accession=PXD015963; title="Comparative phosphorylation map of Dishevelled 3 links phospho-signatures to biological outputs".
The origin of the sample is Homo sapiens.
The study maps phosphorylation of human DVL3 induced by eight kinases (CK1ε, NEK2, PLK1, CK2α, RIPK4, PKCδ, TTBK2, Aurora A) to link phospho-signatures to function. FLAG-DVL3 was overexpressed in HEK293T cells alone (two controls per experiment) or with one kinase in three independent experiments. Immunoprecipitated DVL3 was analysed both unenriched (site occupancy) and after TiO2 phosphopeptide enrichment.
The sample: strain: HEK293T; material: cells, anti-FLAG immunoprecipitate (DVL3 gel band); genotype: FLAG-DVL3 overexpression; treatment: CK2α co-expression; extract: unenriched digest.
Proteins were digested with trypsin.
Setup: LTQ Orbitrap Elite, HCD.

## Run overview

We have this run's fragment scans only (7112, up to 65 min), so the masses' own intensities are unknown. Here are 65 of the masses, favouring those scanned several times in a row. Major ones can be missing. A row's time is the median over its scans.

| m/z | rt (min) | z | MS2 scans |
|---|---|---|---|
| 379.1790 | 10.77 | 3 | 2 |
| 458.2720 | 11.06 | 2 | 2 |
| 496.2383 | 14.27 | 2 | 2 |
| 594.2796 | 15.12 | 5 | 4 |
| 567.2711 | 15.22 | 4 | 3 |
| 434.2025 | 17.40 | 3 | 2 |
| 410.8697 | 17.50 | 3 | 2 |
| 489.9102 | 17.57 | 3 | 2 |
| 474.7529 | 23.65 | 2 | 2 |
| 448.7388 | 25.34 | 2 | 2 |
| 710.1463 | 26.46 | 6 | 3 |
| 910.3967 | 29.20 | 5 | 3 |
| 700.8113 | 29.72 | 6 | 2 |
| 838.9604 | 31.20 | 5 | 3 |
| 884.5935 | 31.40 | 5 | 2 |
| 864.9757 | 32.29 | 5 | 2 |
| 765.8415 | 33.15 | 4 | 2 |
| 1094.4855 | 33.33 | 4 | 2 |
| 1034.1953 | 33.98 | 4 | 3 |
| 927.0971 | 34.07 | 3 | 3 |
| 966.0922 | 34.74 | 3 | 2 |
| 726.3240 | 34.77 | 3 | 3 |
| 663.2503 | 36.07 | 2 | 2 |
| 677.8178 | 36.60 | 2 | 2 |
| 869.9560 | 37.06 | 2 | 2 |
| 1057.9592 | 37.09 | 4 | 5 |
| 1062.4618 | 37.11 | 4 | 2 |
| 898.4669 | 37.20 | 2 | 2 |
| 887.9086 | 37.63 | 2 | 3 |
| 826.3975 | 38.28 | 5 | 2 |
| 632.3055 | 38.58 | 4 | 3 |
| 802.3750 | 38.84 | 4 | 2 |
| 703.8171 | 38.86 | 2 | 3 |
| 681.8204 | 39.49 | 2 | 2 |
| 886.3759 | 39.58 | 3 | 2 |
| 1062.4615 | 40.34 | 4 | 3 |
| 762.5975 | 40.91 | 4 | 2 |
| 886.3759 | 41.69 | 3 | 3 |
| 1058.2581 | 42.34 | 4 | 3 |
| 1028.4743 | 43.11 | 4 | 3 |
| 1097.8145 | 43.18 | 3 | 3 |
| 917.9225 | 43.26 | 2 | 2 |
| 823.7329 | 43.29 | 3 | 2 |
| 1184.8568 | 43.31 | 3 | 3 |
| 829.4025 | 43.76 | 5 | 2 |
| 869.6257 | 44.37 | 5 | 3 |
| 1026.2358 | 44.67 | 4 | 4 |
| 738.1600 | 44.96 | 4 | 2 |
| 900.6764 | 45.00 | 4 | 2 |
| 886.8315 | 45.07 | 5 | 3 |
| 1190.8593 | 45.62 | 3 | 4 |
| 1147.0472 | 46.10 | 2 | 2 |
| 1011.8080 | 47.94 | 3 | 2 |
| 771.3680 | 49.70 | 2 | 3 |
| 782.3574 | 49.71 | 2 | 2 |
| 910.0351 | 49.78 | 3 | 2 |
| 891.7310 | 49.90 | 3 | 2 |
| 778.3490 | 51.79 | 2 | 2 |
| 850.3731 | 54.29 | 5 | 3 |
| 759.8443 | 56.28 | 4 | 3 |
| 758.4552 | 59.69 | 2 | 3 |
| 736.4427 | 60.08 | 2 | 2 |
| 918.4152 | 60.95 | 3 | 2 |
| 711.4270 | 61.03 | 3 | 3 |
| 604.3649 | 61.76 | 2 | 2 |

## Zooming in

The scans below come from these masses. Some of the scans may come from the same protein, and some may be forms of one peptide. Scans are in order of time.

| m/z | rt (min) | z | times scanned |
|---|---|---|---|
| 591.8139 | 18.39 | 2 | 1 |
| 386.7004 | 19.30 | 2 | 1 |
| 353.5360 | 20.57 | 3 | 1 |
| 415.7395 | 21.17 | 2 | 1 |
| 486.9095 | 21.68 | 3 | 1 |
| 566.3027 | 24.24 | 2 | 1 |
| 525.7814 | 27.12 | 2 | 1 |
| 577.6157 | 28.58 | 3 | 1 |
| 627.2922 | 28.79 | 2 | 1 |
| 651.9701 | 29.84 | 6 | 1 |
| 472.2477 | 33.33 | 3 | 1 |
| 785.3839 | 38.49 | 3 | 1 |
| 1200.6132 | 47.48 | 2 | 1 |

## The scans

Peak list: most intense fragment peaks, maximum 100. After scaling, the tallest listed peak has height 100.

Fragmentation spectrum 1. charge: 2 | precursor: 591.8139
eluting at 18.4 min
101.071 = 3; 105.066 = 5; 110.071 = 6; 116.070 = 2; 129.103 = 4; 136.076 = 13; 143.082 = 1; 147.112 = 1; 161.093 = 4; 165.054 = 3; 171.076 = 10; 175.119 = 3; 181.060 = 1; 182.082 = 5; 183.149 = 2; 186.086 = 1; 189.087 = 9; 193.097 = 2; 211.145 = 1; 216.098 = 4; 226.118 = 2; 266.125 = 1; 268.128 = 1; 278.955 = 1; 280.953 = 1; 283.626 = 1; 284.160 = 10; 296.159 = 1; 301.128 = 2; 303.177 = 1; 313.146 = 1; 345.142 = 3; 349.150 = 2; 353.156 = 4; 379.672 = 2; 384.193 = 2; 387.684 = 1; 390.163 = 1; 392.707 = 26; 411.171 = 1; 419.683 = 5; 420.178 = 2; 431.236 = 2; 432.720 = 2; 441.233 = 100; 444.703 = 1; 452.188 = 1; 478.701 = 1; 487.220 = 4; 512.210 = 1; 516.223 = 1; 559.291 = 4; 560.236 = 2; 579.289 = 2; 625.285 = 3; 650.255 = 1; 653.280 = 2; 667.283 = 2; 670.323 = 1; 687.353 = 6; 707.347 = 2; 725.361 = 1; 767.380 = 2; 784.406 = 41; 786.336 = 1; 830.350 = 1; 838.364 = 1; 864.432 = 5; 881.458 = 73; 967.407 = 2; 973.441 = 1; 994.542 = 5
Match: STLPPQQQQR
Est. probability: 0.99
Alternative assignments: none
Ions assigned: 175.119 y1 | 303.177 y2 | 431.236 y3 | 559.291 y4 | 687.353 y5 | 784.406 y6 | 392.707 y6^2 | 881.458 y7 | 441.233 y7^2 | 994.542 y8 | 189.087 b2 | 670.323 y5-NH3 | 767.380 y6-NH3 | 384.193 y6-NH3^2 | 864.432 y7-NH3 | 432.720 y7-NH3^2 | 171.076 b2-H2O | 284.160 b3-H2O | 161.093 a2 | 183.149 int(LP-CO) | 211.145 int(LP) | 226.118 int(PQ) | 579.289 int(PPQQQ) | 707.347 int(PPQQQQ) | 101.071 imm. Q

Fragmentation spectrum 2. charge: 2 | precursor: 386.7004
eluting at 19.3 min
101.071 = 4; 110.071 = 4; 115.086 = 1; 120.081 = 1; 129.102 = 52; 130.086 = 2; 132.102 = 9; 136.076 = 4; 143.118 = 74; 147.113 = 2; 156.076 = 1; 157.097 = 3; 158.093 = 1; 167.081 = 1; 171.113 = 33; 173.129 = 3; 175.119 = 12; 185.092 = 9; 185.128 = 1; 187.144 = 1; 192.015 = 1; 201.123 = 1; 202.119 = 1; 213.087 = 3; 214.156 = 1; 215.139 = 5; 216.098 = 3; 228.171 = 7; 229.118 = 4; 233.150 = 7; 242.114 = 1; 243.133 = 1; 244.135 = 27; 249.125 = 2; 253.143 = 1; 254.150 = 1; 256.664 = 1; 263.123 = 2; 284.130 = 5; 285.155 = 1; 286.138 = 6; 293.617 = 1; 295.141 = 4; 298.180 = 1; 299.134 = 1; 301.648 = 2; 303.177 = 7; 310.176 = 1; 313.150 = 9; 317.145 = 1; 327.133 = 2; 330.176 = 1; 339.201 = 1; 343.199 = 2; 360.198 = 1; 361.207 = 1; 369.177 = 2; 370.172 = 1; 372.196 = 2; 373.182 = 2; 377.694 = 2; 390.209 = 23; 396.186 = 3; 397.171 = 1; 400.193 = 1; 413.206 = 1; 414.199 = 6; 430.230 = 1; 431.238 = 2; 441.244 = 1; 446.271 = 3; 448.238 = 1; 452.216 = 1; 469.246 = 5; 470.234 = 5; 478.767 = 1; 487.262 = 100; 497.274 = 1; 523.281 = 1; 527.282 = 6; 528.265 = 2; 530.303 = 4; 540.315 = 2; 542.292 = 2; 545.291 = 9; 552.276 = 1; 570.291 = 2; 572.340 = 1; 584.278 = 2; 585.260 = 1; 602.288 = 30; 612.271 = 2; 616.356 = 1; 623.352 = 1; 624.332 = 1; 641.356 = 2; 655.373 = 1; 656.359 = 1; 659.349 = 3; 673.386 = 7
Match: GLDPSGAR
Est. probability: 0.98
Alternative assignments: none
Ions assigned: 175.119 y1 | 303.177 y3 | 390.209 y4 | 487.262 y5 | 244.135 y5^2 | 602.288 y6 | 301.648 y6^2 | 171.113 b2 | 286.138 b3 | 158.093 y1-NH3 | 372.196 y4-H2O | 373.182 y4-NH3 | 584.278 y6-H2O | 585.260 y6-NH3 | 452.216 b5-H2O | 143.118 a2 | 377.694 precursor-H2O^2 | 157.097 int(PS-CO) | 167.081 int(PS-H2O) | 185.092 int(PS) | 201.123 int(LD-CO) | 213.087 int(DP) | 216.098 int(SGA) | 229.118 int(LD) | 242.114 int(PSG) | 313.150 int(PSGA) | 413.206 int(LDPS)

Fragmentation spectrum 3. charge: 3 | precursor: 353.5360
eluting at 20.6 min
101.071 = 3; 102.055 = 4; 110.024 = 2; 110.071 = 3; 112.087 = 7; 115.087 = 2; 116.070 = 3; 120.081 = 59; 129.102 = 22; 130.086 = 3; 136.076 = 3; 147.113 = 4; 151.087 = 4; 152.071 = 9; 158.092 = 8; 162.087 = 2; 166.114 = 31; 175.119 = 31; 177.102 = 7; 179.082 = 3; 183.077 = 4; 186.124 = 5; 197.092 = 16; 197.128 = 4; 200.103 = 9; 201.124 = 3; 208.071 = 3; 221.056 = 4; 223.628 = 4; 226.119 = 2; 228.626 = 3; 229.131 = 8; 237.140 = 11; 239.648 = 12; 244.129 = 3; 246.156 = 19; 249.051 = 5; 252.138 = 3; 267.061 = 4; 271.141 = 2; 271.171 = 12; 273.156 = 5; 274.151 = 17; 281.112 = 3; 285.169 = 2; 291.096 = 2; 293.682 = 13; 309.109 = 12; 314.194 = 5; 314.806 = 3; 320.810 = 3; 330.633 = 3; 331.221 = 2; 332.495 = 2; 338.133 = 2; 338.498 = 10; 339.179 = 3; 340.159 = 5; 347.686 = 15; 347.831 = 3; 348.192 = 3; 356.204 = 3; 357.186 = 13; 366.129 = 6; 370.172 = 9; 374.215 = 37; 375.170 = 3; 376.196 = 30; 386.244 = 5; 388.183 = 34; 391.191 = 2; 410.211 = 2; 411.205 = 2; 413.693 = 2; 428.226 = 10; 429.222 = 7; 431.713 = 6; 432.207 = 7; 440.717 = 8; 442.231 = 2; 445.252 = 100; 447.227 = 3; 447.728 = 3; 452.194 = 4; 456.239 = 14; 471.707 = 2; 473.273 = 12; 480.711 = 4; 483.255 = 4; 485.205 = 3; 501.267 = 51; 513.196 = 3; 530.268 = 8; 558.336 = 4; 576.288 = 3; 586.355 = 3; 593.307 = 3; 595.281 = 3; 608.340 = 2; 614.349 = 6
Match: SGKDLIAQAR
Est. probability: 0.99
Alternative assignments: none
Ions assigned: 175.119 y1 | 246.156 y2 | 374.215 y3 | 445.252 y4 | 558.336 y5 | 273.156 b3 | 388.183 b4 | 501.267 b5 | 614.349 b6 | 158.092 y1-NH3 | 229.131 y2-NH3 | 356.204 y3-H2O | 357.186 y3-NH3 | 428.226 y4-NH3 | 370.172 b4-H2O | 483.255 b5-H2O | 473.273 a5 | 586.355 a6 | 271.141 int(AQA) | 101.071 imm. Q | 112.087 imm. R-NH3

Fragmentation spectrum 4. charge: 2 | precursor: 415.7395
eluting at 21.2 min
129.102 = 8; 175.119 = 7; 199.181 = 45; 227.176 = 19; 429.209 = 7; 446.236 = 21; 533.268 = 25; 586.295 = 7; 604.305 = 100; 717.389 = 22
Match: LLASPSSR
Est. probability: 0.99
Alternative assignments: none
Ions assigned: 175.119 y1 | 446.236 y4 | 533.268 y5 | 604.305 y6 | 717.389 y7 | 227.176 b2 | 429.209 y4-NH3 | 586.295 y6-H2O | 199.181 a2

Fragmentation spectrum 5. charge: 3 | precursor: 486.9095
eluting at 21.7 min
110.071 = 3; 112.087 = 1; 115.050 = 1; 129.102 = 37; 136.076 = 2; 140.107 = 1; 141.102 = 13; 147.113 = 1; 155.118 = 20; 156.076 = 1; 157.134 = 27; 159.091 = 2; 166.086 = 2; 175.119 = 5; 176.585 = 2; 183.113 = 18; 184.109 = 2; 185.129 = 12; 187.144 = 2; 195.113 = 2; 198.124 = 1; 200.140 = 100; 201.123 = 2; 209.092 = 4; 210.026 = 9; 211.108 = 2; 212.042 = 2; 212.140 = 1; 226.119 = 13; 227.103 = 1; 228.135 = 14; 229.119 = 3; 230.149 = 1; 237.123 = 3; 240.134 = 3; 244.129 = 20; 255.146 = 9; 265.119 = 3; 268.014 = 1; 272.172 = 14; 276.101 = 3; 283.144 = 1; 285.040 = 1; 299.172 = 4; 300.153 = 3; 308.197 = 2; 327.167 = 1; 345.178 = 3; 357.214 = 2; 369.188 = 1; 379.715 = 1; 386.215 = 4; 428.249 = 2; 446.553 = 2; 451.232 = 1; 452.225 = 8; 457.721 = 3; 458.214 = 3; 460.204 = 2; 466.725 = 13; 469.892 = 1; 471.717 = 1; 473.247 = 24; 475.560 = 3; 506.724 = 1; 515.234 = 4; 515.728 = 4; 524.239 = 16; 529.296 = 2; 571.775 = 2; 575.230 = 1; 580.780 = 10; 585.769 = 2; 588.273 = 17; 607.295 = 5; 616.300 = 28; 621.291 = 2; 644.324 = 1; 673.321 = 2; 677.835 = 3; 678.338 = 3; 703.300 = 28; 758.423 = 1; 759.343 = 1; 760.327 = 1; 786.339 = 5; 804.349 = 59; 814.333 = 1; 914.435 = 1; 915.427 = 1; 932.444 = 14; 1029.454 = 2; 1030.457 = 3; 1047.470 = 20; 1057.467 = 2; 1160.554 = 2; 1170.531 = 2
Match: NIALDKTDDSNPR
Est. probability: 0.99
Alternative assignments: none
Ions assigned: 175.119 y1 | 272.172 y2 | 386.215 y3 | 473.247 y4 | 588.273 y5 | 703.300 y6 | 804.349 y7 | 932.444 y8 | 466.725 y8^2 | 1047.470 y9 | 524.239 y9^2 | 1160.554 y10 | 580.780 y10^2 | 616.300 y11^2 | 228.135 b2 | 299.172 b3 | 255.146 y2-NH3 | 369.188 y3-NH3 | 786.339 y7-H2O | 914.435 y8-H2O | 457.721 y8-H2O^2 | 458.214 y8-NH3^2 | 1029.454 y9-H2O | 515.234 y9-H2O^2 | 515.728 y9-NH3^2 | 571.775 y10-H2O^2 | 607.295 y11-H2O^2 | 211.108 b2-NH3 | 1170.531 b11-NH3 | 585.769 b11-NH3^2 | 200.140 a2 | 157.134 int(IA-CO) | 185.129 int(IA) | 201.123 int(LD-CO) | 212.140 int(KT-H2O) | 229.119 int(LD) | 230.149 int(KT) | 244.129 int(DK) | 300.153 int(ALD) | 327.167 int(DKT-H2O) | 345.178 int(DKT) | 357.214 int(LDK) | 428.249 int(ALDK) | 460.204 int(DKTD) | 112.087 imm. R-NH3 | 1030.457 y9-H2O+i

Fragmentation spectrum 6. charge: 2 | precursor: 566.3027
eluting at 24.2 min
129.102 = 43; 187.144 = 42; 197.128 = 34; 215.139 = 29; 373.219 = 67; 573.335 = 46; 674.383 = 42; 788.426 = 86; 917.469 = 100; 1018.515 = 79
Match: ITENTSIPTR
Est. probability: 0.99
Alternative assignments: none
Ions assigned: 373.219 y3 | 573.335 y5 | 674.383 y6 | 788.426 y7 | 917.469 y8 | 1018.515 y9 | 215.139 b2 | 197.128 b2-H2O | 187.144 a2

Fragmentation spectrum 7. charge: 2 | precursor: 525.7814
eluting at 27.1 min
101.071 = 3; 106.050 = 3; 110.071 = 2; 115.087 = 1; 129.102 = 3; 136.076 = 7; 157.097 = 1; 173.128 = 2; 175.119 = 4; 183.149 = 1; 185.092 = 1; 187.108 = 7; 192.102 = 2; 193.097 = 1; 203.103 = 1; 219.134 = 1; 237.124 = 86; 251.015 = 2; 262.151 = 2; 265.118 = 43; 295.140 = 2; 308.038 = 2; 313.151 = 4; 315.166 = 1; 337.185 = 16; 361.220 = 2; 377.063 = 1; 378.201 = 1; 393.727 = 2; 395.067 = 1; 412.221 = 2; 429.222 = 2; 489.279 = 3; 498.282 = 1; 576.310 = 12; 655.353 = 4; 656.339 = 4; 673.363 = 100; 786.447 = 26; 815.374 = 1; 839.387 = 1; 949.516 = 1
Match: TYLPSQVSR
Est. probability: 0.99
Alternative assignments: none
Ions assigned: 175.119 y1 | 262.151 y2 | 361.220 y3 | 489.279 y4 | 576.310 y5 | 673.363 y6 | 337.185 y6^2 | 786.447 y7 | 393.727 y7^2 | 949.516 y8 | 265.118 b2 | 378.201 b3 | 655.353 y6-H2O | 656.339 y6-NH3 | 237.124 a2 | 157.097 int(PS-CO) | 185.092 int(PS) | 187.108 int(VS) | 295.140 int(PSQ-H2O) | 313.151 int(PSQ) | 315.166 int(SQV) | 412.221 int(PSQV) | 101.071 imm. Q | 136.076 imm. Y

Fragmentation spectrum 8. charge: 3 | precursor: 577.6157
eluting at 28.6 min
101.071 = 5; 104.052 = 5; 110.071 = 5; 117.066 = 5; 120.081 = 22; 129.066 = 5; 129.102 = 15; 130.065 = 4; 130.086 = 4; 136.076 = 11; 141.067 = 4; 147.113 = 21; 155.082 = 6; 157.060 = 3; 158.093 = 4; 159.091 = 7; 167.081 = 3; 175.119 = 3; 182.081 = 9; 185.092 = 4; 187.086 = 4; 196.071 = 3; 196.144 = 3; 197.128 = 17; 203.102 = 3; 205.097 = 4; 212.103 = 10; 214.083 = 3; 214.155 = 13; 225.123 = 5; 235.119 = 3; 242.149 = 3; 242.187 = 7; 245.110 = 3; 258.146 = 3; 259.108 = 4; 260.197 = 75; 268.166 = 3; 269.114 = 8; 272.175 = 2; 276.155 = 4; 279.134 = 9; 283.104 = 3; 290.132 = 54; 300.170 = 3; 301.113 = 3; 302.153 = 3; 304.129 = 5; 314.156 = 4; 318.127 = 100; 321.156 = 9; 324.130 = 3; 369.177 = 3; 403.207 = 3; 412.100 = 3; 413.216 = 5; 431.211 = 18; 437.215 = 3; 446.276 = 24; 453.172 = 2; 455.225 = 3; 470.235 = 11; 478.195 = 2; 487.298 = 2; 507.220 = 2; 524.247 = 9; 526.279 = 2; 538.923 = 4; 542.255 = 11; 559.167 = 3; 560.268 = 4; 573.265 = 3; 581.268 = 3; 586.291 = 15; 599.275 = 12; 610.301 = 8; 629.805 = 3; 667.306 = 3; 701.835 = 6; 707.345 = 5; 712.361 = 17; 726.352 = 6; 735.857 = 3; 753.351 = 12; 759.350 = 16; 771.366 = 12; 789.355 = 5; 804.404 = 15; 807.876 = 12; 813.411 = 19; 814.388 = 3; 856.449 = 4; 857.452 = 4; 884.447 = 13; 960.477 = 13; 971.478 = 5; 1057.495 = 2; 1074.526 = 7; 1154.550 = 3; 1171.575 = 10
Match: QLGSSSPNFTLEGHEK
Est. probability: 0.99
Alternative assignments: none
Ions assigned: 147.113 y1 | 276.155 y2 | 413.216 y3 | 470.235 y4 | 599.275 y5 | 712.361 y6 | 813.411 y7 | 960.477 y8 | 1074.526 y9 | 1171.575 y10 | 586.291 y10^2 | 629.805 y11^2 | 242.149 b2 | 560.268 b6 | 771.366 b8 | 129.102 y1-H2O | 130.086 y1-NH3 | 258.146 y2-H2O | 581.268 y5-H2O | 1057.495 y9-NH3 | 1154.550 y10-NH3 | 225.123 b2-NH3 | 369.177 b4-NH3 | 455.225 b5-H2O | 542.255 b6-H2O | 753.351 b8-H2O | 101.071 a1 | 214.155 a2 | 324.130 int(EGH) | 437.215 int(LEGH) | 453.172 int(EGHE) | 110.071 imm. H | 120.081 imm. F

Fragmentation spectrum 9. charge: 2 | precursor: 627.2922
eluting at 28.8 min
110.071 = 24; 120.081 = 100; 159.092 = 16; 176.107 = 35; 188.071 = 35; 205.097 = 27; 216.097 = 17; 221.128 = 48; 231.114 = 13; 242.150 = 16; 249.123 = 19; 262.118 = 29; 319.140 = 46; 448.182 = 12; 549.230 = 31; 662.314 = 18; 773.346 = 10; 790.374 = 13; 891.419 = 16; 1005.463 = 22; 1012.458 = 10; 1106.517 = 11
Match: FTNTQITEHY
Est. probability: 0.99
Alternative assignments: none
Ions assigned: 319.140 y2 | 448.182 y3 | 549.230 y4 | 662.314 y5 | 790.374 y6 | 891.419 y7 | 1005.463 y8 | 1106.517 y9 | 249.123 b2 | 773.346 y6-NH3 | 231.114 b2-H2O | 221.128 a2 | 216.097 int(TN) | 242.150 int(QI) | 110.071 imm. H | 120.081 imm. F

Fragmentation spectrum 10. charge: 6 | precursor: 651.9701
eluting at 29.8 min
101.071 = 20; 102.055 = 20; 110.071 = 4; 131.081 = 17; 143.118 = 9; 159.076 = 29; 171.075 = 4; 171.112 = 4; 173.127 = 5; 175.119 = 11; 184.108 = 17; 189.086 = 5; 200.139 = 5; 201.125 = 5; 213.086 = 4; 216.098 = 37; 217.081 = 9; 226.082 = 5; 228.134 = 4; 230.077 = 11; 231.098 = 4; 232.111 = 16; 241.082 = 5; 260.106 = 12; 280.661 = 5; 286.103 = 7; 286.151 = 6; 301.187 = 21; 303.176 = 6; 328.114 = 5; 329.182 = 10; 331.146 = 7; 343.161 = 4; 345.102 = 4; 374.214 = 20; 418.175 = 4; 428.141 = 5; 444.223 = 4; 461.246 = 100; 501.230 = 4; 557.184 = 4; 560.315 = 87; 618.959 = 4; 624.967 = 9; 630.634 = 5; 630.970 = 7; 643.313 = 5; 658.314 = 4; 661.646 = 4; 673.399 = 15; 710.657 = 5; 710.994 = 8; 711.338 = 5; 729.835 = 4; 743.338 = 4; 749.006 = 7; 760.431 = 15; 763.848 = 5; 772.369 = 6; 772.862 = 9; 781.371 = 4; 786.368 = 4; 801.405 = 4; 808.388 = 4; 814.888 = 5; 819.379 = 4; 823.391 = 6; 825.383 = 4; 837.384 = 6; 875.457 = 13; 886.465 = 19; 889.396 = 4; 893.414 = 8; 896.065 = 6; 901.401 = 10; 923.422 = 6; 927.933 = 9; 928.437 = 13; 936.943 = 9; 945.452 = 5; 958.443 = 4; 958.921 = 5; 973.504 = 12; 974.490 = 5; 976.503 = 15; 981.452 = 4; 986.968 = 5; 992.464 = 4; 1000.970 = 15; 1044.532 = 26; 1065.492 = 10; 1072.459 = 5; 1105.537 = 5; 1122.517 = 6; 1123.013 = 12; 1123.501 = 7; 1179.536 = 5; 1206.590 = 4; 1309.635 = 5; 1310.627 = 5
Match: TGGIGDSRPPSFHPHAGGGSQENLDNDTETDSLVSAQR
Est. probability: 0.99
Alternative assignments: none
Ions assigned: 175.119 y1 | 303.176 y2 | 374.214 y3 | 461.246 y4 | 560.315 y5 | 280.661 y5^2 | 673.399 y6 | 760.431 y7 | 875.457 y8 | 976.503 y9 | 1105.537 y10 | 1206.590 y11 | 159.076 b2 | 216.098 b3 | 329.182 b4 | 501.230 b6 | 1309.635 b13 | 772.369 b15^2 | 893.414 b19^2 | 936.943 b20^2 | 624.967 b20^3 | 1000.970 b21^2 | 1065.492 b22^2 | 710.657 b22^3 | 1122.517 b23^2 | 786.368 b24^3 | 286.151 y2-NH3 | 444.223 y4-NH3 | 927.933 b20-H2O^2 | 928.437 b20-NH3^2 | 992.464 b21-NH3^2 | 131.081 a2 | 301.187 a4 | 143.118 int(GI-CO) | 171.112 int(GI) | 173.127 int(SL-CO) | 189.086 int(DT-CO) | 200.139 int(NL-CO) | 201.125 int(SL) | 213.086 int(TE-H2O) | 217.081 int(DT) | 228.134 int(NL) | 230.077 int(DN) | 231.098 int(TE) | 343.161 int(NLD) | 345.102 int(DND) | 101.071 imm. Q | 102.055 imm. E | 110.071 imm. H | 710.994 b22^3+i | 1123.013 b23^2+i

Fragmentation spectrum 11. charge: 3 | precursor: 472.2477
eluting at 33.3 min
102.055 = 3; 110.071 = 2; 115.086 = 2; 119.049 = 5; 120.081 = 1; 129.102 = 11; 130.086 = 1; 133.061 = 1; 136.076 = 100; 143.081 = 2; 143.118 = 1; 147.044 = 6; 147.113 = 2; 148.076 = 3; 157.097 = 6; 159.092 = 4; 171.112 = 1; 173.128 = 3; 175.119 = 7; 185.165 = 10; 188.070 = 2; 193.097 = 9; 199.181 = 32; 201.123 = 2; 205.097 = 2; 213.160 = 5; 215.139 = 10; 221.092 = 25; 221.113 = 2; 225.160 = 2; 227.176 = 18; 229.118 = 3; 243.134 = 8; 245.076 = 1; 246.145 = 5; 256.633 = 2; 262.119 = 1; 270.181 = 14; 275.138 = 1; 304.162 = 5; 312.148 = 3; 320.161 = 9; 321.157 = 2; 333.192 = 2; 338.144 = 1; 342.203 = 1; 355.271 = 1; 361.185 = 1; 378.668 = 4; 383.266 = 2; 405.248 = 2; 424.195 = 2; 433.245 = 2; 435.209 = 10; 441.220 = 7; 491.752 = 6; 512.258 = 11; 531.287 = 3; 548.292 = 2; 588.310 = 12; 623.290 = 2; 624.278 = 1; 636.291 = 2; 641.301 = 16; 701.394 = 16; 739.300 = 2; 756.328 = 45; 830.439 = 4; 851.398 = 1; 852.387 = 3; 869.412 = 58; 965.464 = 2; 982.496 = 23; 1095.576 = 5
Match: YGVIILDEAHER
Est. probability: 0.99
Alternative assignments: none
Ions assigned: 175.119 y1 | 304.162 y2 | 441.220 y3 | 221.113 y3^2 | 512.258 y4 | 256.633 y4^2 | 641.301 y5 | 321.157 y5^2 | 756.328 y6 | 378.668 y6^2 | 869.412 y7 | 435.209 y7^2 | 982.496 y8 | 491.752 y8^2 | 1095.576 y9 | 548.292 y9^2 | 221.092 b2 | 320.161 b3 | 433.245 b4 | 424.195 y3-NH3 | 623.290 y5-H2O | 624.278 y5-NH3 | 312.148 y5-H2O^2 | 739.300 y6-NH3 | 851.398 y7-H2O | 852.387 y7-NH3 | 965.464 y8-NH3 | 193.097 a2 | 405.248 a4 | 129.102 int(GV-CO) | 157.097 int(GV) | 185.165 int(VI-CO) | 199.181 int(II-CO) | 201.123 int(LD-CO) | 213.160 int(VI) | 227.176 int(II) | 229.118 int(LD) | 245.076 int(DE) | 270.181 int(GVI) | 338.144 int(EAH) | 342.203 int(ILD) | 383.266 int(GVII) | 102.055 imm. E | 110.071 imm. H | 136.076 imm. Y

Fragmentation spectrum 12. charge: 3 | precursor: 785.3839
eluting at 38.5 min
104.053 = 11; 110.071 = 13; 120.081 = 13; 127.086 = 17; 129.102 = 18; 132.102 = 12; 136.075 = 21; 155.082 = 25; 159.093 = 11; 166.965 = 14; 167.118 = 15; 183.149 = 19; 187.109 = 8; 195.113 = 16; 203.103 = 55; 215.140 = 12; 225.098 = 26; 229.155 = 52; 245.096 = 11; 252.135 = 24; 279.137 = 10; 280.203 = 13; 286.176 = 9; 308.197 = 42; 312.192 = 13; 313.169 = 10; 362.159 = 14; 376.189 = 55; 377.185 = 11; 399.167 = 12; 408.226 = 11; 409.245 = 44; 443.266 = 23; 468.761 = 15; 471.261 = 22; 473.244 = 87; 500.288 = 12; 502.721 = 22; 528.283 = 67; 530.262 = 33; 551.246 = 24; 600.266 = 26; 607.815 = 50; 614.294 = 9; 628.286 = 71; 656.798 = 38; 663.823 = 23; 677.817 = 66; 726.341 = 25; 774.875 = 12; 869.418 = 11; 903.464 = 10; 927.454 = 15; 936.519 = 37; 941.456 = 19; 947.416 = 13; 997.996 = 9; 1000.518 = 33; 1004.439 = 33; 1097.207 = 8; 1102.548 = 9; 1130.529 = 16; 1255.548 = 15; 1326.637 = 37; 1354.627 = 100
Match: SHHTHPSYGPPGVPPLYGPPM(ox)L
Est. probability: 0.99
Alternative assignments: none
Ions assigned: 132.102 y1 | 279.137 y2 | 376.189 y3 | 473.244 y4 | 530.262 y5 | 903.464 y8 | 1000.518 y9 | 225.098 b2 | 362.159 b3 | 600.266 b5 | 947.416 b8 | 1004.439 b9 | 502.721 b9^2 | 551.246 b10^2 | 1255.548 b12 | 628.286 b12^2 | 1354.627 b13 | 677.817 b13^2 | 726.341 b14^2 | 774.875 b15^2 | 941.456 b18^2 | 215.140 y2-CH4SO | 312.192 y3-CH4SO | 409.245 y4-CH4SO | 936.519 y9-CH4SO | 1326.637 a13 | 127.086 int(GP-CO) | 155.082 int(GP) | 167.118 int(PP-CO) | 195.113 int(PP) | 245.096 int(PM(ox)) | 252.135 int(GPP) | 308.197 int(PPL) | 399.167 int(GPPM(ox)) | 471.261 int(PPLY) | 528.283 int(PPLYG) | 104.053 imm. M | 110.071 imm. H | 136.075 imm. Y

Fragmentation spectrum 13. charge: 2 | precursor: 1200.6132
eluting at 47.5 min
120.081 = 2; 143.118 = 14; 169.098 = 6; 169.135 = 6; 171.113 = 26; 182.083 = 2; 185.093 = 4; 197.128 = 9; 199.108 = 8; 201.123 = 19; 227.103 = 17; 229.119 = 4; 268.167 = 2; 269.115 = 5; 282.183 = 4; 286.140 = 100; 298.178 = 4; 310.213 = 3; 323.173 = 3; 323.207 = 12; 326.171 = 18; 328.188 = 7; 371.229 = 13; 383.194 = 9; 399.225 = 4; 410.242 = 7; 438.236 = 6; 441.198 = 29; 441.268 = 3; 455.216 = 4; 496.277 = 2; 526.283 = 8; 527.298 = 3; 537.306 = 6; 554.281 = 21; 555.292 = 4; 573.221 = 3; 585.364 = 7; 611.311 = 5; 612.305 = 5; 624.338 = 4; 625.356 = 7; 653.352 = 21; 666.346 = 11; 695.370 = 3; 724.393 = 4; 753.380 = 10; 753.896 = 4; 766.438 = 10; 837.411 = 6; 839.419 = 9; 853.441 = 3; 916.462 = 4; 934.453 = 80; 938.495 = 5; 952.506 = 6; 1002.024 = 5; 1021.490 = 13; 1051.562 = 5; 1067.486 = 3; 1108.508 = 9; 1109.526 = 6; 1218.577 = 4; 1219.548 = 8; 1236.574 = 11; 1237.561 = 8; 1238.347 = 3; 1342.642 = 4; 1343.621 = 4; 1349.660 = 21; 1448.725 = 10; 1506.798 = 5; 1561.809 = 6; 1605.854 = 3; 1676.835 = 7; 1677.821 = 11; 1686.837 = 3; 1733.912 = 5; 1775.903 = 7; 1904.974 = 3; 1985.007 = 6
Match: GLDIPEVDLVIQSSPPKDVESY
Est. probability: 0.99
Alternative assignments: none
Ions assigned: 182.083 y1 | 269.115 y2 | 837.411 y7 | 934.453 y8 | 1021.490 y9 | 1108.508 y10 | 1236.574 y11 | 1349.660 y12 | 1448.725 y13 | 1561.809 y14 | 1676.835 y15 | 1775.903 y16 | 1904.974 y17 | 171.113 b2 | 286.140 b3 | 399.225 b4 | 496.277 b5 | 724.393 b7 | 839.419 b8 | 952.506 b9 | 1051.562 b10 | 1002.024 b19^2 | 1218.577 y11-H2O | 1219.548 y11-NH3 | 1985.007 y18-NH3 | 143.118 a2 | 371.229 a4 | 185.093 int(SP) | 199.108 int(PE-CO) | 201.123 int(LD-CO) | 227.103 int(PE) | 229.119 int(LD) | 323.207 int(PPK) | 326.171 int(DIP) | 328.188 int(VDL) | 410.242 int(SPPK) | 438.236 int(PPKD) | 441.198 int(PEVD) | 441.268 int(DLVI) | 455.216 int(DIPE) | 537.306 int(PPKDV) | 554.281 int(PEVDL) | 653.352 int(PEVDLV) | 666.346 int(PPKDVE)

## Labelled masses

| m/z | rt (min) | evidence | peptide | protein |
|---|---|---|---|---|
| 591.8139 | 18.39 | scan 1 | STLPPQQQQR | DHX15 |
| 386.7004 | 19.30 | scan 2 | GLDPSGAR | WDR70 |
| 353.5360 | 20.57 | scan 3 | SGKDLIAQAR | DDX21 |
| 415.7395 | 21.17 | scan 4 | LLASPSSR | NCAPH |
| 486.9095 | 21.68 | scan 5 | NIALDKTDDSNPR | WDR70 |
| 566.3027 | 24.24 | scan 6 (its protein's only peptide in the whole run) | ITENTSIPTR | GTF3C4 (rests on one peptide) |
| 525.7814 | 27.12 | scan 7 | TYLPSQVSR | COPB2 |
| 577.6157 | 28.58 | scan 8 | QLGSSSPNFTLEGHEK | COPB2 |
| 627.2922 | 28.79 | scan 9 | FTNTQITEHY | NCAPH |
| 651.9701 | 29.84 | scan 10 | TGGIGDSRPPSFHPHAGGGSQENLDNDTETDSLVSAQR | DVL3 |
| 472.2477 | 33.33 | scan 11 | YGVIILDEAHER | DHX15 |
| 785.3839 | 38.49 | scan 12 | SHHTHPSYGPPGVPPLYGPPM(ox)L | DVL3 |
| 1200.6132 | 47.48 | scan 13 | GLDIPEVDLVIQSSPPKDVESY | DDX21 |

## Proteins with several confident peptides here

- Scans 1 and 11: 2 peptides of ATP-dependent RNA helicase DHX15 (DHX15, O43143). These scans cover residues 254-265 and 390-399 of its 795 residues.
- Scans 2 and 5: 2 peptides of WD repeat-containing protein 70 (WDR70, Q9NW82). These scans cover residues 189-196 and 591-603 of its 654 residues.
- Scans 3 and 13: 2 peptides of Nucleolar RNA helicase 2 (DDX21, Q9NR30). These scans cover residues 222-231 and 500-521 of its 783 residues.
- Scans 4 and 9: 2 peptides of Condensin complex subunit 2 (NCAPH, Q15003). These scans cover residues 84-91 and 102-111 of its 741 residues.
- Scans 7 and 8: 2 peptides of Coatomer subunit beta' (COPB2, P35606). These scans cover residues 171-186 and 760-768 of its 906 residues.
- Scans 10 and 12: 2 peptides of Segment polarity protein dishevelled homolog DVL-3 (DVL3, Q92997). These scans cover residues 106-143 and 646-667 of its 716 residues.